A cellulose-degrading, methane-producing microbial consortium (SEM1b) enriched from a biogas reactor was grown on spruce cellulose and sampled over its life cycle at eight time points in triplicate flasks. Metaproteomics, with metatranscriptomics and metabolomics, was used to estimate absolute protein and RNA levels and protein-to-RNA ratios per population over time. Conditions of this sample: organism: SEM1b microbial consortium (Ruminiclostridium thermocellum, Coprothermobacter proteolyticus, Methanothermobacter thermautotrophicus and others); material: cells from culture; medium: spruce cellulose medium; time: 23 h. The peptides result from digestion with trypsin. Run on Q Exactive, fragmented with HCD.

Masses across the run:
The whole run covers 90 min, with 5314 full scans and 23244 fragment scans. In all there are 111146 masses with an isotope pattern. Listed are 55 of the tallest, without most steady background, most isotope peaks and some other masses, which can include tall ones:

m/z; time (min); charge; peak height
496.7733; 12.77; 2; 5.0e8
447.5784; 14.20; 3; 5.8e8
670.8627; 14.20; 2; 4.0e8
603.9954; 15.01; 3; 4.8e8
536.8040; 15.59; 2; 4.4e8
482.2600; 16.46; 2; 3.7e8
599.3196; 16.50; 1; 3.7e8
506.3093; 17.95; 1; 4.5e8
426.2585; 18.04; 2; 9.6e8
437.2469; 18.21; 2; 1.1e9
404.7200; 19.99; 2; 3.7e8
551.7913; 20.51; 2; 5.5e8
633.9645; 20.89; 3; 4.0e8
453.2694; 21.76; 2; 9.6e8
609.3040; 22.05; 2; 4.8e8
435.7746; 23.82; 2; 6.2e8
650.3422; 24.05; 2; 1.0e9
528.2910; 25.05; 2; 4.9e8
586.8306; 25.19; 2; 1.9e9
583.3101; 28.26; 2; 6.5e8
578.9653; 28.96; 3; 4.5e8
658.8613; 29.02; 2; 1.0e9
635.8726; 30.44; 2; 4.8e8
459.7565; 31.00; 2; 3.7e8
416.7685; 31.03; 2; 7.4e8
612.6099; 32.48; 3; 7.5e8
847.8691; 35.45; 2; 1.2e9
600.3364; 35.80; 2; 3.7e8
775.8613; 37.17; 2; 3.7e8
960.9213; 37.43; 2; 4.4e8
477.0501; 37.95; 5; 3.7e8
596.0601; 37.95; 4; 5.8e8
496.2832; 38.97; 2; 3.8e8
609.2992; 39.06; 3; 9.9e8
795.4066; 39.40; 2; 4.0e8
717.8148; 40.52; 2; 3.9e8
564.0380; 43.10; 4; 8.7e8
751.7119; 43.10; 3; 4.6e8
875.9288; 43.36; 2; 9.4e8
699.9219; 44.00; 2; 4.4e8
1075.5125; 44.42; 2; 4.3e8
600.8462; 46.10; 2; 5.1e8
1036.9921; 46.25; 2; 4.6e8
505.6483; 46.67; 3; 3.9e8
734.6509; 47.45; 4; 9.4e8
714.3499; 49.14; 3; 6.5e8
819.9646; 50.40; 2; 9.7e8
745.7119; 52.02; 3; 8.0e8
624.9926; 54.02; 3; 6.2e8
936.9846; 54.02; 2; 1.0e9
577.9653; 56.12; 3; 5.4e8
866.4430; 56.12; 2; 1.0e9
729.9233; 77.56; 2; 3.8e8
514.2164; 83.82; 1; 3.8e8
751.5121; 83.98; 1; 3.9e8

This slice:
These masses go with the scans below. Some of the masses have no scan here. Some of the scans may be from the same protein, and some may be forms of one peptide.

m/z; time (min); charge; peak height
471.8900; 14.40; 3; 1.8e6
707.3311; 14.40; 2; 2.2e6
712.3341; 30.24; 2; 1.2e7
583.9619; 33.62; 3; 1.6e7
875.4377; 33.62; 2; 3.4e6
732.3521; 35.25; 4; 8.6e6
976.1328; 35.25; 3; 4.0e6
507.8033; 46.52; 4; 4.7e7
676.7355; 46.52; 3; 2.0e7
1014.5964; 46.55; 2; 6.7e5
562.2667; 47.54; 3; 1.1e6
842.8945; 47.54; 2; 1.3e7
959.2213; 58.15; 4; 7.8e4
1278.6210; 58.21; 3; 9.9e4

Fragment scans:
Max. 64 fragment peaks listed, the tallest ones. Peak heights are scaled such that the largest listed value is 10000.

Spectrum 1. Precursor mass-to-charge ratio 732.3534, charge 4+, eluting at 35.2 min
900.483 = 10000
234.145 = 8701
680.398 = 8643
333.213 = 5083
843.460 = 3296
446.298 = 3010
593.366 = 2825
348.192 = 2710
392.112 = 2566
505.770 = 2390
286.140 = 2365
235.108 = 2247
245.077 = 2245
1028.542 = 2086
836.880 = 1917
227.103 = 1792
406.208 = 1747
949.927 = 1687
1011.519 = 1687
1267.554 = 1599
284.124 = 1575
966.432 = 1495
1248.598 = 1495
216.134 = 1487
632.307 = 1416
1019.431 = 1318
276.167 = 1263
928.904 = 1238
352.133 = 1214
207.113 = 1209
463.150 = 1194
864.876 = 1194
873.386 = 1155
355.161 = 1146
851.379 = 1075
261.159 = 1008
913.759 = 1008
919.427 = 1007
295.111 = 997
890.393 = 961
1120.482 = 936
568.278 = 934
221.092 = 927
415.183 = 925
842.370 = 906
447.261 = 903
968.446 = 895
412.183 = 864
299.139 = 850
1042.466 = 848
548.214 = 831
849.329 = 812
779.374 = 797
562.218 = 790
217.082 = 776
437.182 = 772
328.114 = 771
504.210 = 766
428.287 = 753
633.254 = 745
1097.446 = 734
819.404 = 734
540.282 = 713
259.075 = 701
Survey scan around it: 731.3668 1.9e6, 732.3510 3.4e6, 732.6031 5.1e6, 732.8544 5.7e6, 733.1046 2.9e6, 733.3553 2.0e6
Likeliest peptide: AVDEM(+15.99)AKEETFKGYGPEQGYSFLVSK
Estimated confidence: secure, 99%
Source protein: LL-diaminopimelate aminotransferase (dapL, A3DK17, Acetivibrio thermocellus)
Assigned peaks:
ion	m/z
int(SF-28)	207.113
y2-18	216.134
int(DE-28)	217.082
int(GY)	221.092
int(PE)	227.103
y2	234.145
int(SF)	235.108
int(DE)	245.077
int(FL)	261.159
int(GPE)	284.124
b3	286.140
y3	333.213
int(SFL)	348.192
int(PEQ)	355.161
int(DEM(+15.99))	392.112
int(KGYG)	406.208
int(GPEQ)	412.183
b4	415.183
y4-18	428.287
b8-17^2+	437.182
y4	446.298
int(SFLV)	447.261
int(DEM(+15.99)A)	463.150
y9-18^2+	505.770
b5	562.218
y5	593.366
b6	633.254
y6	680.398
b15^2+	836.880
y7	843.460
b8	890.393
y8	900.483
y24^3+	919.427
b17^2+	949.927
y9-17	1011.519
b9	1019.431
y9	1028.542
b19^2+	1042.466
b10	1120.482
b11	1267.554

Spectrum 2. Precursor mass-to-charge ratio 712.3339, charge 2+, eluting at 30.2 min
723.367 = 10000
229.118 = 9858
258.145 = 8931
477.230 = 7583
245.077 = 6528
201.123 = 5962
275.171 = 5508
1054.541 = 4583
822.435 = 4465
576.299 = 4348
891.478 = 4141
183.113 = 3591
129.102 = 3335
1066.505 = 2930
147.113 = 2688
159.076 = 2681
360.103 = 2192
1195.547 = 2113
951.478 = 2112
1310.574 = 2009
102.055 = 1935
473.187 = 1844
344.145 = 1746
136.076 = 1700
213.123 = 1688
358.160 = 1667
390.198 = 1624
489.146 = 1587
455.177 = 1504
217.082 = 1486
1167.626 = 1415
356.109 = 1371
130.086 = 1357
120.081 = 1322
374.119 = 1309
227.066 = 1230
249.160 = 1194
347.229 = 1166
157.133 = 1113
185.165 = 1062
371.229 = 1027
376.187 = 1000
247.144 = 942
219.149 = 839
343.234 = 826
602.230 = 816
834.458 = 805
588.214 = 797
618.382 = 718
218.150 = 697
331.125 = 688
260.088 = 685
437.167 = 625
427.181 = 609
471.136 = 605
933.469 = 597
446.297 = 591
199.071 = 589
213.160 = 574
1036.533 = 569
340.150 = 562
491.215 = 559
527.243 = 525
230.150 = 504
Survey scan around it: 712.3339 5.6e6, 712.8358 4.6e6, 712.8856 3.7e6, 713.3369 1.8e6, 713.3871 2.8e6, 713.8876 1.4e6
Likeliest peptide: LDEDEVFVSDGAK
Estimated confidence: secure, 99%
Source protein: LL-diaminopimelate aminotransferase (dapL, A3DK17, Acetivibrio thermocellus)
Assigned peaks:
ion	m/z
Imm-E	102.055
Imm-F	120.081
y1-18	129.102
y1-17	130.086
y1	147.113
a2	201.123
int(DE-28)	217.082
y2	218.150
int(VF-28)	219.149
int(DE-18)	227.066
b2	229.118
int(DE)	245.077
int(VF)	247.144
y3-17	258.145
int(SDG)	260.088
y3	275.171
int(SDGA)	331.125
b3-18	340.150
int(DEV)	344.145
int(EDE-18)	356.109
b3	358.160
int(DED)	360.103
int(EDE)	374.119
int(EVF)	376.187
y4	390.198
b4-18	455.177
b4	473.187
y5	477.230
int(DEDE)	489.146
int(DEVF)	491.215
y6	576.299
b5	602.230
y7	723.367
y8	822.435
y9-18	933.469
y9	951.478
y10	1066.505
y11	1195.547
y12	1310.574

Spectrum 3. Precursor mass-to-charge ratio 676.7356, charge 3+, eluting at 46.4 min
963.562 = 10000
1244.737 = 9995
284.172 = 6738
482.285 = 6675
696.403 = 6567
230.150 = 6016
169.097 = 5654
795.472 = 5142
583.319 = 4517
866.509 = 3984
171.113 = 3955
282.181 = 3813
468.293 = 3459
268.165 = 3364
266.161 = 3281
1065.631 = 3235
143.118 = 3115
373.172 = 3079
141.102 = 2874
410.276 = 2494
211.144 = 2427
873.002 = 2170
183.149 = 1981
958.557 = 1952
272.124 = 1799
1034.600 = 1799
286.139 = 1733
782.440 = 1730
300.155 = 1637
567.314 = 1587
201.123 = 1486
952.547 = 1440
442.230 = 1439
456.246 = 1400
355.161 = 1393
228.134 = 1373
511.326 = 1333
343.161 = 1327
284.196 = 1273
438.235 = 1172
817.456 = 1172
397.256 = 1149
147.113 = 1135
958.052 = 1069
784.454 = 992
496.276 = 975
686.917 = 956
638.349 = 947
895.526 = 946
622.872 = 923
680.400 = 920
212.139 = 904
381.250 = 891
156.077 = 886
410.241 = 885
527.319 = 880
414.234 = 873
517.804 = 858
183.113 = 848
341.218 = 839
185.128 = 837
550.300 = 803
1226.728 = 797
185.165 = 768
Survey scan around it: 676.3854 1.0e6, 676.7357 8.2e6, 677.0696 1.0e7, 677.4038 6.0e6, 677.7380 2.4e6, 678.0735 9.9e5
Likeliest peptide: LGIGDVTKPLAPAVIDALHK
Estimated confidence: secure, 99%
Source protein: LL-diaminopimelate aminotransferase (dapL, A3DK17, Acetivibrio thermocellus)
Assigned peaks:
ion	m/z
int(AP-28)	141.102
a2	143.118
y1	147.113
int(AP)	169.097
b2	171.113
int(VT-18)	183.113
int(PL-28)	183.149
int(LA)	185.128
int(VT)	201.123
int(PL)	211.144
int(TK-18)	212.139
int(GIG)	228.134
int(TK)	230.150
y2-18	266.161
int(PAV)	268.165
int(GDV)	272.124
int(PLA)	282.181
y2	284.172
b3	284.196
int(IGD)	286.139
int(IDA)	300.155
b4	341.218
int(GIGD)	343.161
int(GDVT)	373.172
int(PAVI)	381.250
y3	397.256
int(KPLA)	410.276
b5-18	438.235
b5	456.246
y4	468.293
y9^2+	482.285
int(PAVID)	496.276
y10^2+	517.804
int(PAVIDA)	567.314
y5	583.319
y12^2+	622.872
b7-18	638.349
y13^2+	686.917
y6	696.403
b8	784.454
y7	795.472
y8	866.509
y19^2+	958.052
y19^2+ 13C	958.557
y9	963.562
y10	1034.600
b11	1065.631
y12-18	1226.728
y12	1244.737

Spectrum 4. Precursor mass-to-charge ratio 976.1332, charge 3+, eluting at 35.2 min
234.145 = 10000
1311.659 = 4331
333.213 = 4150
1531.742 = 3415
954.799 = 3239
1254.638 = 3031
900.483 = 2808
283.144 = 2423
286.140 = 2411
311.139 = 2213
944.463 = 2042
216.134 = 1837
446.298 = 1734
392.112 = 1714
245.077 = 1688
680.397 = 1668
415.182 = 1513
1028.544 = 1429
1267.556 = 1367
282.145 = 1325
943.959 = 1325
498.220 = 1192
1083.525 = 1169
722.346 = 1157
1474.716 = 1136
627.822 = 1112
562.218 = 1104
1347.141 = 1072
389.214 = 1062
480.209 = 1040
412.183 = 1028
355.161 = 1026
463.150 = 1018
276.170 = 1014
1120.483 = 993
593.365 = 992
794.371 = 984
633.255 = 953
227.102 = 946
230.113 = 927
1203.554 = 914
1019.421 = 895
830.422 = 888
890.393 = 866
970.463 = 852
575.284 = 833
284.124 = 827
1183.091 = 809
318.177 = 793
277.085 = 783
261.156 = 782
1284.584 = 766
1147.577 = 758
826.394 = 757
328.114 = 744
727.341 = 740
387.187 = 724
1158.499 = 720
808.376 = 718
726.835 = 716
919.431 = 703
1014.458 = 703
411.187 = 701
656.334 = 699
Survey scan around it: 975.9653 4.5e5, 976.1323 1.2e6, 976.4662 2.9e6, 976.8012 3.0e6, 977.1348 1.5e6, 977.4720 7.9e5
Same neutral mass as scan 1, at another charge and at about the same time. Shared peaks include that scan's y2, y3, y4, y5, y6, y8, y9 and y24^3+.
Likeliest peptide: AVDEM(+15.99)AKEETFKGYGPEQGYSFLVSK
Estimated confidence: secure, 99%
Source protein: LL-diaminopimelate aminotransferase (dapL, A3DK17, Acetivibrio thermocellus)
Assigned peaks:
ion	m/z
y2-18	216.134
int(PE)	227.102
y2	234.145
int(DE)	245.077
int(FK)	276.170
int(EM(+15.99))	277.085
int(GPE)	284.124
b3	286.140
y3	333.213
int(PEQ)	355.161
a4	387.187
int(DEM(+15.99))	392.112
int(GPEQ)	412.183
b4	415.182
y4	446.298
int(DEM(+15.99)A)	463.150
b5-64	498.220
b5	562.218
y5	593.365
y11^2+	627.822
b6	633.255
y12^2+	656.334
y6	680.397
b13^2+	726.835
b13^2+ 13C	727.341
b14^2+	808.376
b8-64	826.394
y15^2+	830.422
b8	890.393
y8	900.483
y24^3+	919.431
precursor-64^3+	954.799
precursor-17^3+	970.463
y9	1028.544
y19^2+	1083.525
b10	1120.483
y20^2+	1147.577
y21^2+	1183.091
b11-64	1203.554
y11	1254.638
b11	1267.556
y12	1311.659
y13	1474.716
y14	1531.742

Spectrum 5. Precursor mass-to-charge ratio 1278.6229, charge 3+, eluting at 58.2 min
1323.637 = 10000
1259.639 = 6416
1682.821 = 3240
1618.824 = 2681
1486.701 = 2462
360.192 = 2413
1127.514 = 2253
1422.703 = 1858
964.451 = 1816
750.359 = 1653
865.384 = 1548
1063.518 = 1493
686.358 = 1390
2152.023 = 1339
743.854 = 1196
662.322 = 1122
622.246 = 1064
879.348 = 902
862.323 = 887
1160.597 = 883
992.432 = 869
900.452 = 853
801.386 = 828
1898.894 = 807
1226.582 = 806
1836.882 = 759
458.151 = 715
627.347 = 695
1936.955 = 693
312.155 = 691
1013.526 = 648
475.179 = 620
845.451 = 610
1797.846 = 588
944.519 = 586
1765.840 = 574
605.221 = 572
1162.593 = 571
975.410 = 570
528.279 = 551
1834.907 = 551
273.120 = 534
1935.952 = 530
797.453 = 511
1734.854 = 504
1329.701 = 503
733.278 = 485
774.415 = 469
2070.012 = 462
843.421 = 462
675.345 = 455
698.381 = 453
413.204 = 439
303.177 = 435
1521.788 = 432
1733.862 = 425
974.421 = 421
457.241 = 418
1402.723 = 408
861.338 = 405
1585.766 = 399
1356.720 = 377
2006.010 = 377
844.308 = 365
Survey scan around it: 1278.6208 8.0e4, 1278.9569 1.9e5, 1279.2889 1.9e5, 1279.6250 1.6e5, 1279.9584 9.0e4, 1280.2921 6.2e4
Likeliest peptide: SDTGNFQEIFGLDNKVAVTDPVYPVYVDSNVM(+15.99)AGR
Estimated confidence: secure, 99%
Source protein: LL-diaminopimelate aminotransferase (dapL, A3DK17, Acetivibrio thermocellus)
Assigned peaks:
ion	m/z
int(TGN)	273.120
y3	303.177
int(DPV)	312.155
int(PVY)	360.192
int(VTDP)	413.204
int(DNKV)	457.241
b5-17	458.151
b5	475.179
b6-17	605.221
b6	622.246
y12^2+	662.322
y7-64	686.358
b7-17	733.278
y13^2+	743.854
y7	750.359
y8-64	801.386
b8-18	861.338
b8-17	862.323
y8	865.384
b8	879.348
y9-64	900.452
y9	964.451
b9-18	974.421
b9-17	975.410
b9	992.432
y10-64	1063.518
y10	1127.514
y11-64	1162.593
y11	1226.582
y12-64	1259.639
y12	1323.637
y13-64	1422.703
y13	1486.701
y14	1585.766
y15-64	1618.824
y15	1682.821
b16	1765.840
y16	1797.846
y17-64	1834.907
b17	1836.882
y17	1898.894
b18	1935.952
b18 13C	1936.955
b20	2152.023

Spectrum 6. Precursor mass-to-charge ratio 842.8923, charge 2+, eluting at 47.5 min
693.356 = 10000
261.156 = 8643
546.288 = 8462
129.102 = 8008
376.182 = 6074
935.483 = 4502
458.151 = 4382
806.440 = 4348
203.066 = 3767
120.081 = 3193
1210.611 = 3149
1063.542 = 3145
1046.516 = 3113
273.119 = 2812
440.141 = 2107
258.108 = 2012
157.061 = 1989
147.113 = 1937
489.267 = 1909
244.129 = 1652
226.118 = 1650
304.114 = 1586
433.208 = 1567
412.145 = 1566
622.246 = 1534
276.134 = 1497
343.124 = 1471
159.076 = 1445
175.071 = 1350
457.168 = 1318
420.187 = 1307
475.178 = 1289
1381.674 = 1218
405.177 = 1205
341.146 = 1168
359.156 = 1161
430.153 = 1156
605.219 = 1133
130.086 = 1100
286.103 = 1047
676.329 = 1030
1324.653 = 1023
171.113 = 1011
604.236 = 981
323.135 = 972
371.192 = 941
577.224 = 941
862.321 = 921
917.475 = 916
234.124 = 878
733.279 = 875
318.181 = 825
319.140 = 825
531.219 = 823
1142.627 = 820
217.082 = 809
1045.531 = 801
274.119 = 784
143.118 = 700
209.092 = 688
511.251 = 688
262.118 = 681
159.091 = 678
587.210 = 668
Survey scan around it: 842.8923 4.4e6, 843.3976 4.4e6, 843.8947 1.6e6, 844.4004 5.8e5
Likeliest peptide: SDTGNFQEIFGLDNK
Estimated confidence: secure, 99%
Source protein: LL-diaminopimelate aminotransferase (dapL, A3DK17, Acetivibrio thermocellus)
Assigned peaks:
ion	m/z
Imm-F	120.081
y1-18	129.102
y1-17	130.086
int(GL-28)	143.118
y1	147.113
int(TG)	159.076
int(GL)	171.113
a2	175.071
b2	203.066
int(DT)	217.082
int(NF-28)	234.124
y2-17	244.129
int(QE)	258.108
y2	261.156
int(NF)	262.118
int(TGN)	273.119
int(FQ)	276.134
b3-18	286.103
b3	304.114
int(IFG)	318.181
int(GNF)	319.140
b4-18	343.124
y3-17	359.156
int(QEI)	371.192
y3	376.182
int(FQE)	405.177
int(TGNF)	420.187
int(FGLD)	433.208
b5-18	457.168
b5-17	458.151
b5	475.178
y4	489.267
y5	546.288
b6-18	604.236
b6-17	605.219
b6	622.246
y6-17	676.329
y6	693.356
b7-17	733.279
y7	806.440
b8-17	862.321
y8-18	917.475
y8	935.483
y9-18	1045.531
y9-17	1046.516
y9	1063.542
y10	1210.611
y11	1324.653
y12	1381.674

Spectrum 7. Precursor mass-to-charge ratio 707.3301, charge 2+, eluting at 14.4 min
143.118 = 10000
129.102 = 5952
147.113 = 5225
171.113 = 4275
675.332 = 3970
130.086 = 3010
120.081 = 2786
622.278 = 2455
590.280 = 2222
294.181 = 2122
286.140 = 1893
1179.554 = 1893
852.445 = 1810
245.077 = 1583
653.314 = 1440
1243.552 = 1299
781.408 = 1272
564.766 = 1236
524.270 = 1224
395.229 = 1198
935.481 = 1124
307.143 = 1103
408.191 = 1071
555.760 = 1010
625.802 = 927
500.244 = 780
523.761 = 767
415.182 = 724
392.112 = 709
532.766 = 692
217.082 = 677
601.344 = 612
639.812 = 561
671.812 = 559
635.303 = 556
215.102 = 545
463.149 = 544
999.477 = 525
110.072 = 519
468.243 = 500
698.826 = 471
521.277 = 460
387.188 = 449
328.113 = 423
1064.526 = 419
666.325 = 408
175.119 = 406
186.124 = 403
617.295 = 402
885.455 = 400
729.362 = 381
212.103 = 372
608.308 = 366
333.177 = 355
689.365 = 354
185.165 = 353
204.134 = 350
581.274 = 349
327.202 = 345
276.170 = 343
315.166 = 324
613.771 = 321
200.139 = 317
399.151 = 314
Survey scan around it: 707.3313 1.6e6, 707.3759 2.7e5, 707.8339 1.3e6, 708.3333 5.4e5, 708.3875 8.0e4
Likeliest peptide: AVDEM(+15.99)AKEETFK
Estimated confidence: secure, 99%
Source protein: LL-diaminopimelate aminotransferase (dapL, A3DK17, Acetivibrio thermocellus)
Assigned peaks:
ion	m/z
Imm-F	120.081
y1-18	129.102
y1-17	130.086
a2	143.118
y1	147.113
b2	171.113
int(AK)	200.139
int(VD)	215.102
int(DE-28)	217.082
int(DE)	245.077
y2-18	276.170
b3	286.140
y2	294.181
a4	387.188
int(DEM(+15.99))	392.112
y3	395.229
b4	415.182
int(DEM(+15.99)A)	463.149
y8-64^2+	468.243
y8^2+	500.244
y4	524.270
y9-64^2+	532.766
y9-18^2+	555.760
y9^2+	564.766
y10-64^2+	590.280
y10-17^2+	613.771
y10^2+	622.278
y5-18	635.303
y11-64^2+	639.812
y5	653.314
y11^2+	671.812
precursor-64^2+	675.332
y6	781.408
y7	852.445
y8-64	935.481
y8	999.477
y9-64	1064.526
y10-64	1179.554
y10	1243.552

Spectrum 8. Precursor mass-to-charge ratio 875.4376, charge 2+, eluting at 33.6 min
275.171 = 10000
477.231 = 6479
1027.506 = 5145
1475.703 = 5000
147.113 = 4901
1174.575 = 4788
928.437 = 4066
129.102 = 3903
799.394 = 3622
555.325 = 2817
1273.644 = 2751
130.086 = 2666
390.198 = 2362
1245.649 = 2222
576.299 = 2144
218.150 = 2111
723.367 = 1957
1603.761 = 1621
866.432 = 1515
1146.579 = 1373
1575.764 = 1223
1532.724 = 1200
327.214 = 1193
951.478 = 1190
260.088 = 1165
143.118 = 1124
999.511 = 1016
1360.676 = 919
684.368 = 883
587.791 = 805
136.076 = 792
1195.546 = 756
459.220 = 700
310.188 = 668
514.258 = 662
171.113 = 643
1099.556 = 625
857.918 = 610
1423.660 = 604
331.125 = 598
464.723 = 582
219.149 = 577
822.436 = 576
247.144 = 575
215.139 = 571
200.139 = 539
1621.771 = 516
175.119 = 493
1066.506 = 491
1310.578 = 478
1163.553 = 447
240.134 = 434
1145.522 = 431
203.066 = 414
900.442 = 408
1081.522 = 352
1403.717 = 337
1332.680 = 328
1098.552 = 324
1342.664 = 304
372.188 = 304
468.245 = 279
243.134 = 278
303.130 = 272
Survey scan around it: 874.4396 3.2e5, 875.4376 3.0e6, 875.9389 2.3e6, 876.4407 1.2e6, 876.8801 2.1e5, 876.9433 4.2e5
Against scan 2, this peptide measures about 326.21 Da heavier. The peaks in common include scan 2's y5, y6, y7, y8, y9, y10, y11 and y12. Shifted by that mass: that scan's b2 to 555.325 (b5 here), b3 to 684.368 (b6 here), b4 to 799.394 (b7 here), b5 to 928.437 (b8 here).
Likeliest peptide: GIRLDEDEVFVSDGAK
Estimated confidence: secure, 99%
Source protein: LL-diaminopimelate aminotransferase (dapL, A3DK17, Acetivibrio thermocellus)
Assigned peaks:
ion	m/z
y1-18	129.102
y1-17	130.086
a2	143.118
y1	147.113
b2	171.113
y2-18	200.139
int(SD)	203.066
y2	218.150
int(VF-28)	219.149
int(VF)	247.144
int(SDG)	260.088
y3	275.171
b3-17	310.188
b3	327.214
int(SDGA)	331.125
y4-18	372.188
y4	390.198
y5-18	459.220
b8^2+	464.723
y5	477.231
b9^2+	514.258
b5	555.325
y6	576.299
b10^2+	587.791
b6	684.368
y7	723.367
b7	799.394
y8	822.436
precursor-18^2+	866.432
a8	900.442
b8	928.437
y9	951.478
a9	999.511
b9	1027.506
y10	1066.506
a10	1146.579
b10	1174.575
y11	1195.546
a11	1245.649
b11	1273.644
y12	1310.578
a12	1332.680
b12-18	1342.664
b12	1360.676
y13	1423.660
b13	1475.703
b14	1532.724
a15	1575.764
b15	1603.761

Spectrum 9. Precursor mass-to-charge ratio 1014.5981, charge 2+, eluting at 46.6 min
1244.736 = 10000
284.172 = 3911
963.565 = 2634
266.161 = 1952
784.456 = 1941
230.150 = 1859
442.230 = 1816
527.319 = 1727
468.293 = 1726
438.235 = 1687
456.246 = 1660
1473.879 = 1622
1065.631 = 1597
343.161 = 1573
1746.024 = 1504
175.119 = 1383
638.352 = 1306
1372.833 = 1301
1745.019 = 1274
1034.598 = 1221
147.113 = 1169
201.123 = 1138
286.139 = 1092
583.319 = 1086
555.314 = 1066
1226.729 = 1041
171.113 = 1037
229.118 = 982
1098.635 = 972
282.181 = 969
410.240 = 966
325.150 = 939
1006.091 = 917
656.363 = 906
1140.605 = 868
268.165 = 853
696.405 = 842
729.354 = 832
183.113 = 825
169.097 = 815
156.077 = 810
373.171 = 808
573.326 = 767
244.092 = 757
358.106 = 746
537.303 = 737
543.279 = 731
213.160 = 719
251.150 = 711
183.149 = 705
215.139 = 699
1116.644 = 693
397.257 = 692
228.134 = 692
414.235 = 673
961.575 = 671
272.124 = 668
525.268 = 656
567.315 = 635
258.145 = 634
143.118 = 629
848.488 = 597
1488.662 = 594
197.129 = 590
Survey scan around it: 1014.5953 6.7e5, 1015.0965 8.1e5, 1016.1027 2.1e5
The same neutral mass as scan 3, at another charge and at about the same time. The peaks in common include scan 3's y2, y3, y4, y5, y6, y9, y10 and y12.
Likeliest peptide: LGIGDVTKPLAPAVIDALHK
Estimated confidence: secure, 99%
Source protein: LL-diaminopimelate aminotransferase (dapL, A3DK17, Acetivibrio thermocellus)
Assigned peaks:
ion	m/z
a2	143.118
y1	147.113
int(AP)	169.097
b2	171.113
int(VT-18)	183.113
int(VT)	201.123
int(VI)	213.160
int(GIG)	228.134
int(ID)	229.118
int(TK)	230.150
int(LH)	251.150
y2-18	266.161
int(PAV)	268.165
int(GDV)	272.124
int(PLA)	282.181
y2	284.172
int(IGD)	286.139
int(GIGD)	343.161
int(GDVT)	373.171
y3	397.257
b5-18	438.235
b5	456.246
y4	468.293
a6	527.319
b6-18	537.303
b6	555.314
int(PAVIDA)	567.315
y5	583.319
b7-18	638.352
b7	656.363
y6	696.405
b8	784.456
y9	963.565
precursor-17^2+	1006.091
y10	1034.598
b11	1065.631
y12-18	1226.729
y12	1244.736
y13	1372.833
y14	1473.879
b18	1745.019
b18 13C	1746.024

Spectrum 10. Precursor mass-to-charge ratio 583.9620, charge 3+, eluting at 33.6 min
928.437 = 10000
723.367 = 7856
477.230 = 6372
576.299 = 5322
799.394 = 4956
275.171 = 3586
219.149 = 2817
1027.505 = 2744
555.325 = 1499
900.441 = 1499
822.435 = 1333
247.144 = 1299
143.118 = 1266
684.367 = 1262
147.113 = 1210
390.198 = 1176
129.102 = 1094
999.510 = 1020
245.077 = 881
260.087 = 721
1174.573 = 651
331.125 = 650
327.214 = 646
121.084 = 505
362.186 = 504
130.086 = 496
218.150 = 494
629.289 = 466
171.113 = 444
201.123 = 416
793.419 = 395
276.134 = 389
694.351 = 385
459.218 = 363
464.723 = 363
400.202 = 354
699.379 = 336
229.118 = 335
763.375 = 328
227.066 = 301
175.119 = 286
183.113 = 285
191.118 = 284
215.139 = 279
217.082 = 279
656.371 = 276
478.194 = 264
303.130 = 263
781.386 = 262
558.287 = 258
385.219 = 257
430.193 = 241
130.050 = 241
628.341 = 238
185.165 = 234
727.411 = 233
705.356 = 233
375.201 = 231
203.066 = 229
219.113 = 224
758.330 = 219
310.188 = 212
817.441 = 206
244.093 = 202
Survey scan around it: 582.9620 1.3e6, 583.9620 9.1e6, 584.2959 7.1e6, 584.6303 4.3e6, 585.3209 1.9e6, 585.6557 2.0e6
The same neutral mass as scan 8, at another charge and at about the same time. The peaks in common include scan 8's y1, y2, y3, y4, y5, y6, y7 and y8.
Likeliest peptide: GIRLDEDEVFVSDGAK
Estimated confidence: secure, 99%
Source protein: LL-diaminopimelate aminotransferase (dapL, A3DK17, Acetivibrio thermocellus)
Assigned peaks:
ion	m/z
y1-18	129.102
y1-17	130.086
a2	143.118
y1	147.113
b2	171.113
y2-17	201.123
int(SD)	203.066
int(DE-28)	217.082
y2	218.150
int(VF-28)	219.149
int(DE-18)	227.066
int(LD)	229.118
int(DGA)	244.093
int(DE)	245.077
int(VF)	247.144
int(SDG)	260.087
y3	275.171
b3-17	310.188
b3	327.214
int(SDGA)	331.125
y7^2+	362.186
int(RLD)	385.219
y4	390.198
b7^2+	400.202
y5-18	459.218
b8^2+	464.723
y5	477.230
b5	555.325
y6-18	558.287
y6	576.299
a6	656.371
b6	684.367
y7-18	705.356
y7	723.367
b7-18	781.386
b7	799.394
y8	822.435
a8	900.441
b8	928.437
a9	999.510
b9	1027.505
b10	1174.573
Looks chimeric with: AFGVVGGFAAGSK, 2+, precursor 584.31. Ions: b2 219.113, b3 276.134, b4 375.201, y8 694.351, y9 793.419

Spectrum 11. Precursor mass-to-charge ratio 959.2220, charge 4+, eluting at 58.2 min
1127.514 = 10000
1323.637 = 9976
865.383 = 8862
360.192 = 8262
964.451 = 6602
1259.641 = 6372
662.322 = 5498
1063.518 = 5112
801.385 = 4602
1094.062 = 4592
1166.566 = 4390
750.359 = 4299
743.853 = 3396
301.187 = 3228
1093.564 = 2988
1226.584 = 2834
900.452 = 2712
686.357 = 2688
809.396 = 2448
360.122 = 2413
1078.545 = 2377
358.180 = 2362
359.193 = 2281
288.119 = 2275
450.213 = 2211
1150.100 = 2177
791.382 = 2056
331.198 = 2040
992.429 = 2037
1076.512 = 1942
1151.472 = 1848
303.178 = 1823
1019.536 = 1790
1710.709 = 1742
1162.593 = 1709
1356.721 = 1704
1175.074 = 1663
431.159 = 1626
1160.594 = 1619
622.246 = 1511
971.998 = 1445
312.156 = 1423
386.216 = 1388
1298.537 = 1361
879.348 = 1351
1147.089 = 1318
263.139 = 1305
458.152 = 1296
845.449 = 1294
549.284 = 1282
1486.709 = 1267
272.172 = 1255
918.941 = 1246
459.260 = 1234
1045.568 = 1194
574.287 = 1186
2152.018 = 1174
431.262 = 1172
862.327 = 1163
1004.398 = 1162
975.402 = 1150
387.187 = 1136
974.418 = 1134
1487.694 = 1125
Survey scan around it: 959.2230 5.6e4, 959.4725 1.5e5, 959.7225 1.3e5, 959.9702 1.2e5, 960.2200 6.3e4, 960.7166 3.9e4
Same neutral mass as scan 5, in a different charge state and at about the same time. Shared peaks include scan 5's y8, y9, y10, y11, y12, y12^2+, y13 and y13^2+.
Likeliest peptide: SDTGNFQEIFGLDNKVAVTDPVYPVYVDSNVM(+15.99)AGR
Estimated confidence: probable, 90%
Source protein: LL-diaminopimelate aminotransferase (dapL, A3DK17, Acetivibrio thermocellus)
Assigned peaks:
ion	m/z
int(VY)	263.139
y3	303.178
int(DPV)	312.156
int(PVY)	360.192
y4-64	386.216
int(AVTD)	387.187
int(IFGL)	431.262
y4	450.213
b5-17	458.152
int(VYPV)	459.260
y5	549.284
int(PVYVD)	574.287
b6	622.246
y12^2+	662.322
y7-64	686.357
y13^2+	743.853
y7	750.359
y8-64	801.385
b8-17	862.327
y8	865.383
b8	879.348
y9-64	900.452
b17^2+	918.941
y9	964.451
b9-18	974.418
b9-17	975.402
b9	992.429
y10-64	1063.518
b20^2+	1076.512
y10	1127.514
y11-64	1162.593
y11	1226.584
y12-64	1259.641
y12	1323.637
y13	1486.709
b20	2152.018

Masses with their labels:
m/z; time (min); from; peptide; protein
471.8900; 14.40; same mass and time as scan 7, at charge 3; AVDEM(+15.99)AKEETFK; dapL
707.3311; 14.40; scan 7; AVDEM(+15.99)AKEETFK; dapL
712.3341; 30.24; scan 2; LDEDEVFVSDGAK; dapL
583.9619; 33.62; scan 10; GIRLDEDEVFVSDGAK; dapL
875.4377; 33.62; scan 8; GIRLDEDEVFVSDGAK; dapL
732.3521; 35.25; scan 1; AVDEM(+15.99)AKEETFKGYGPEQGYSFLVSK; dapL
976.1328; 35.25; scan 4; AVDEM(+15.99)AKEETFKGYGPEQGYSFLVSK; dapL
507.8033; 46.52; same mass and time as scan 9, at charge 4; LGIGDVTKPLAPAVIDALHK; dapL
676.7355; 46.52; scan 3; LGIGDVTKPLAPAVIDALHK; dapL
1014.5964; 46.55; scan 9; LGIGDVTKPLAPAVIDALHK; dapL
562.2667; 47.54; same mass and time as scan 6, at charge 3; SDTGNFQEIFGLDNK; dapL
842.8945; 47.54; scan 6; SDTGNFQEIFGLDNK; dapL
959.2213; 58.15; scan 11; SDTGNFQEIFGLDNKVAVTDPVYPVYVDSNVM(+15.99)AGR; dapL
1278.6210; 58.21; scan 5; SDTGNFQEIFGLDNKVAVTDPVYPVYVDSNVM(+15.99)AGR; dapL

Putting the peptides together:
- Scans 1, 2, 3, 4, 5, 6, 7, 8, 9, 10 and 11: 7 peptides of LL-diaminopimelate aminotransferase (dapL, A3DK17, Acetivibrio thermocellus). These scans cover residues 39-84 and 94-144 of its 410 residues.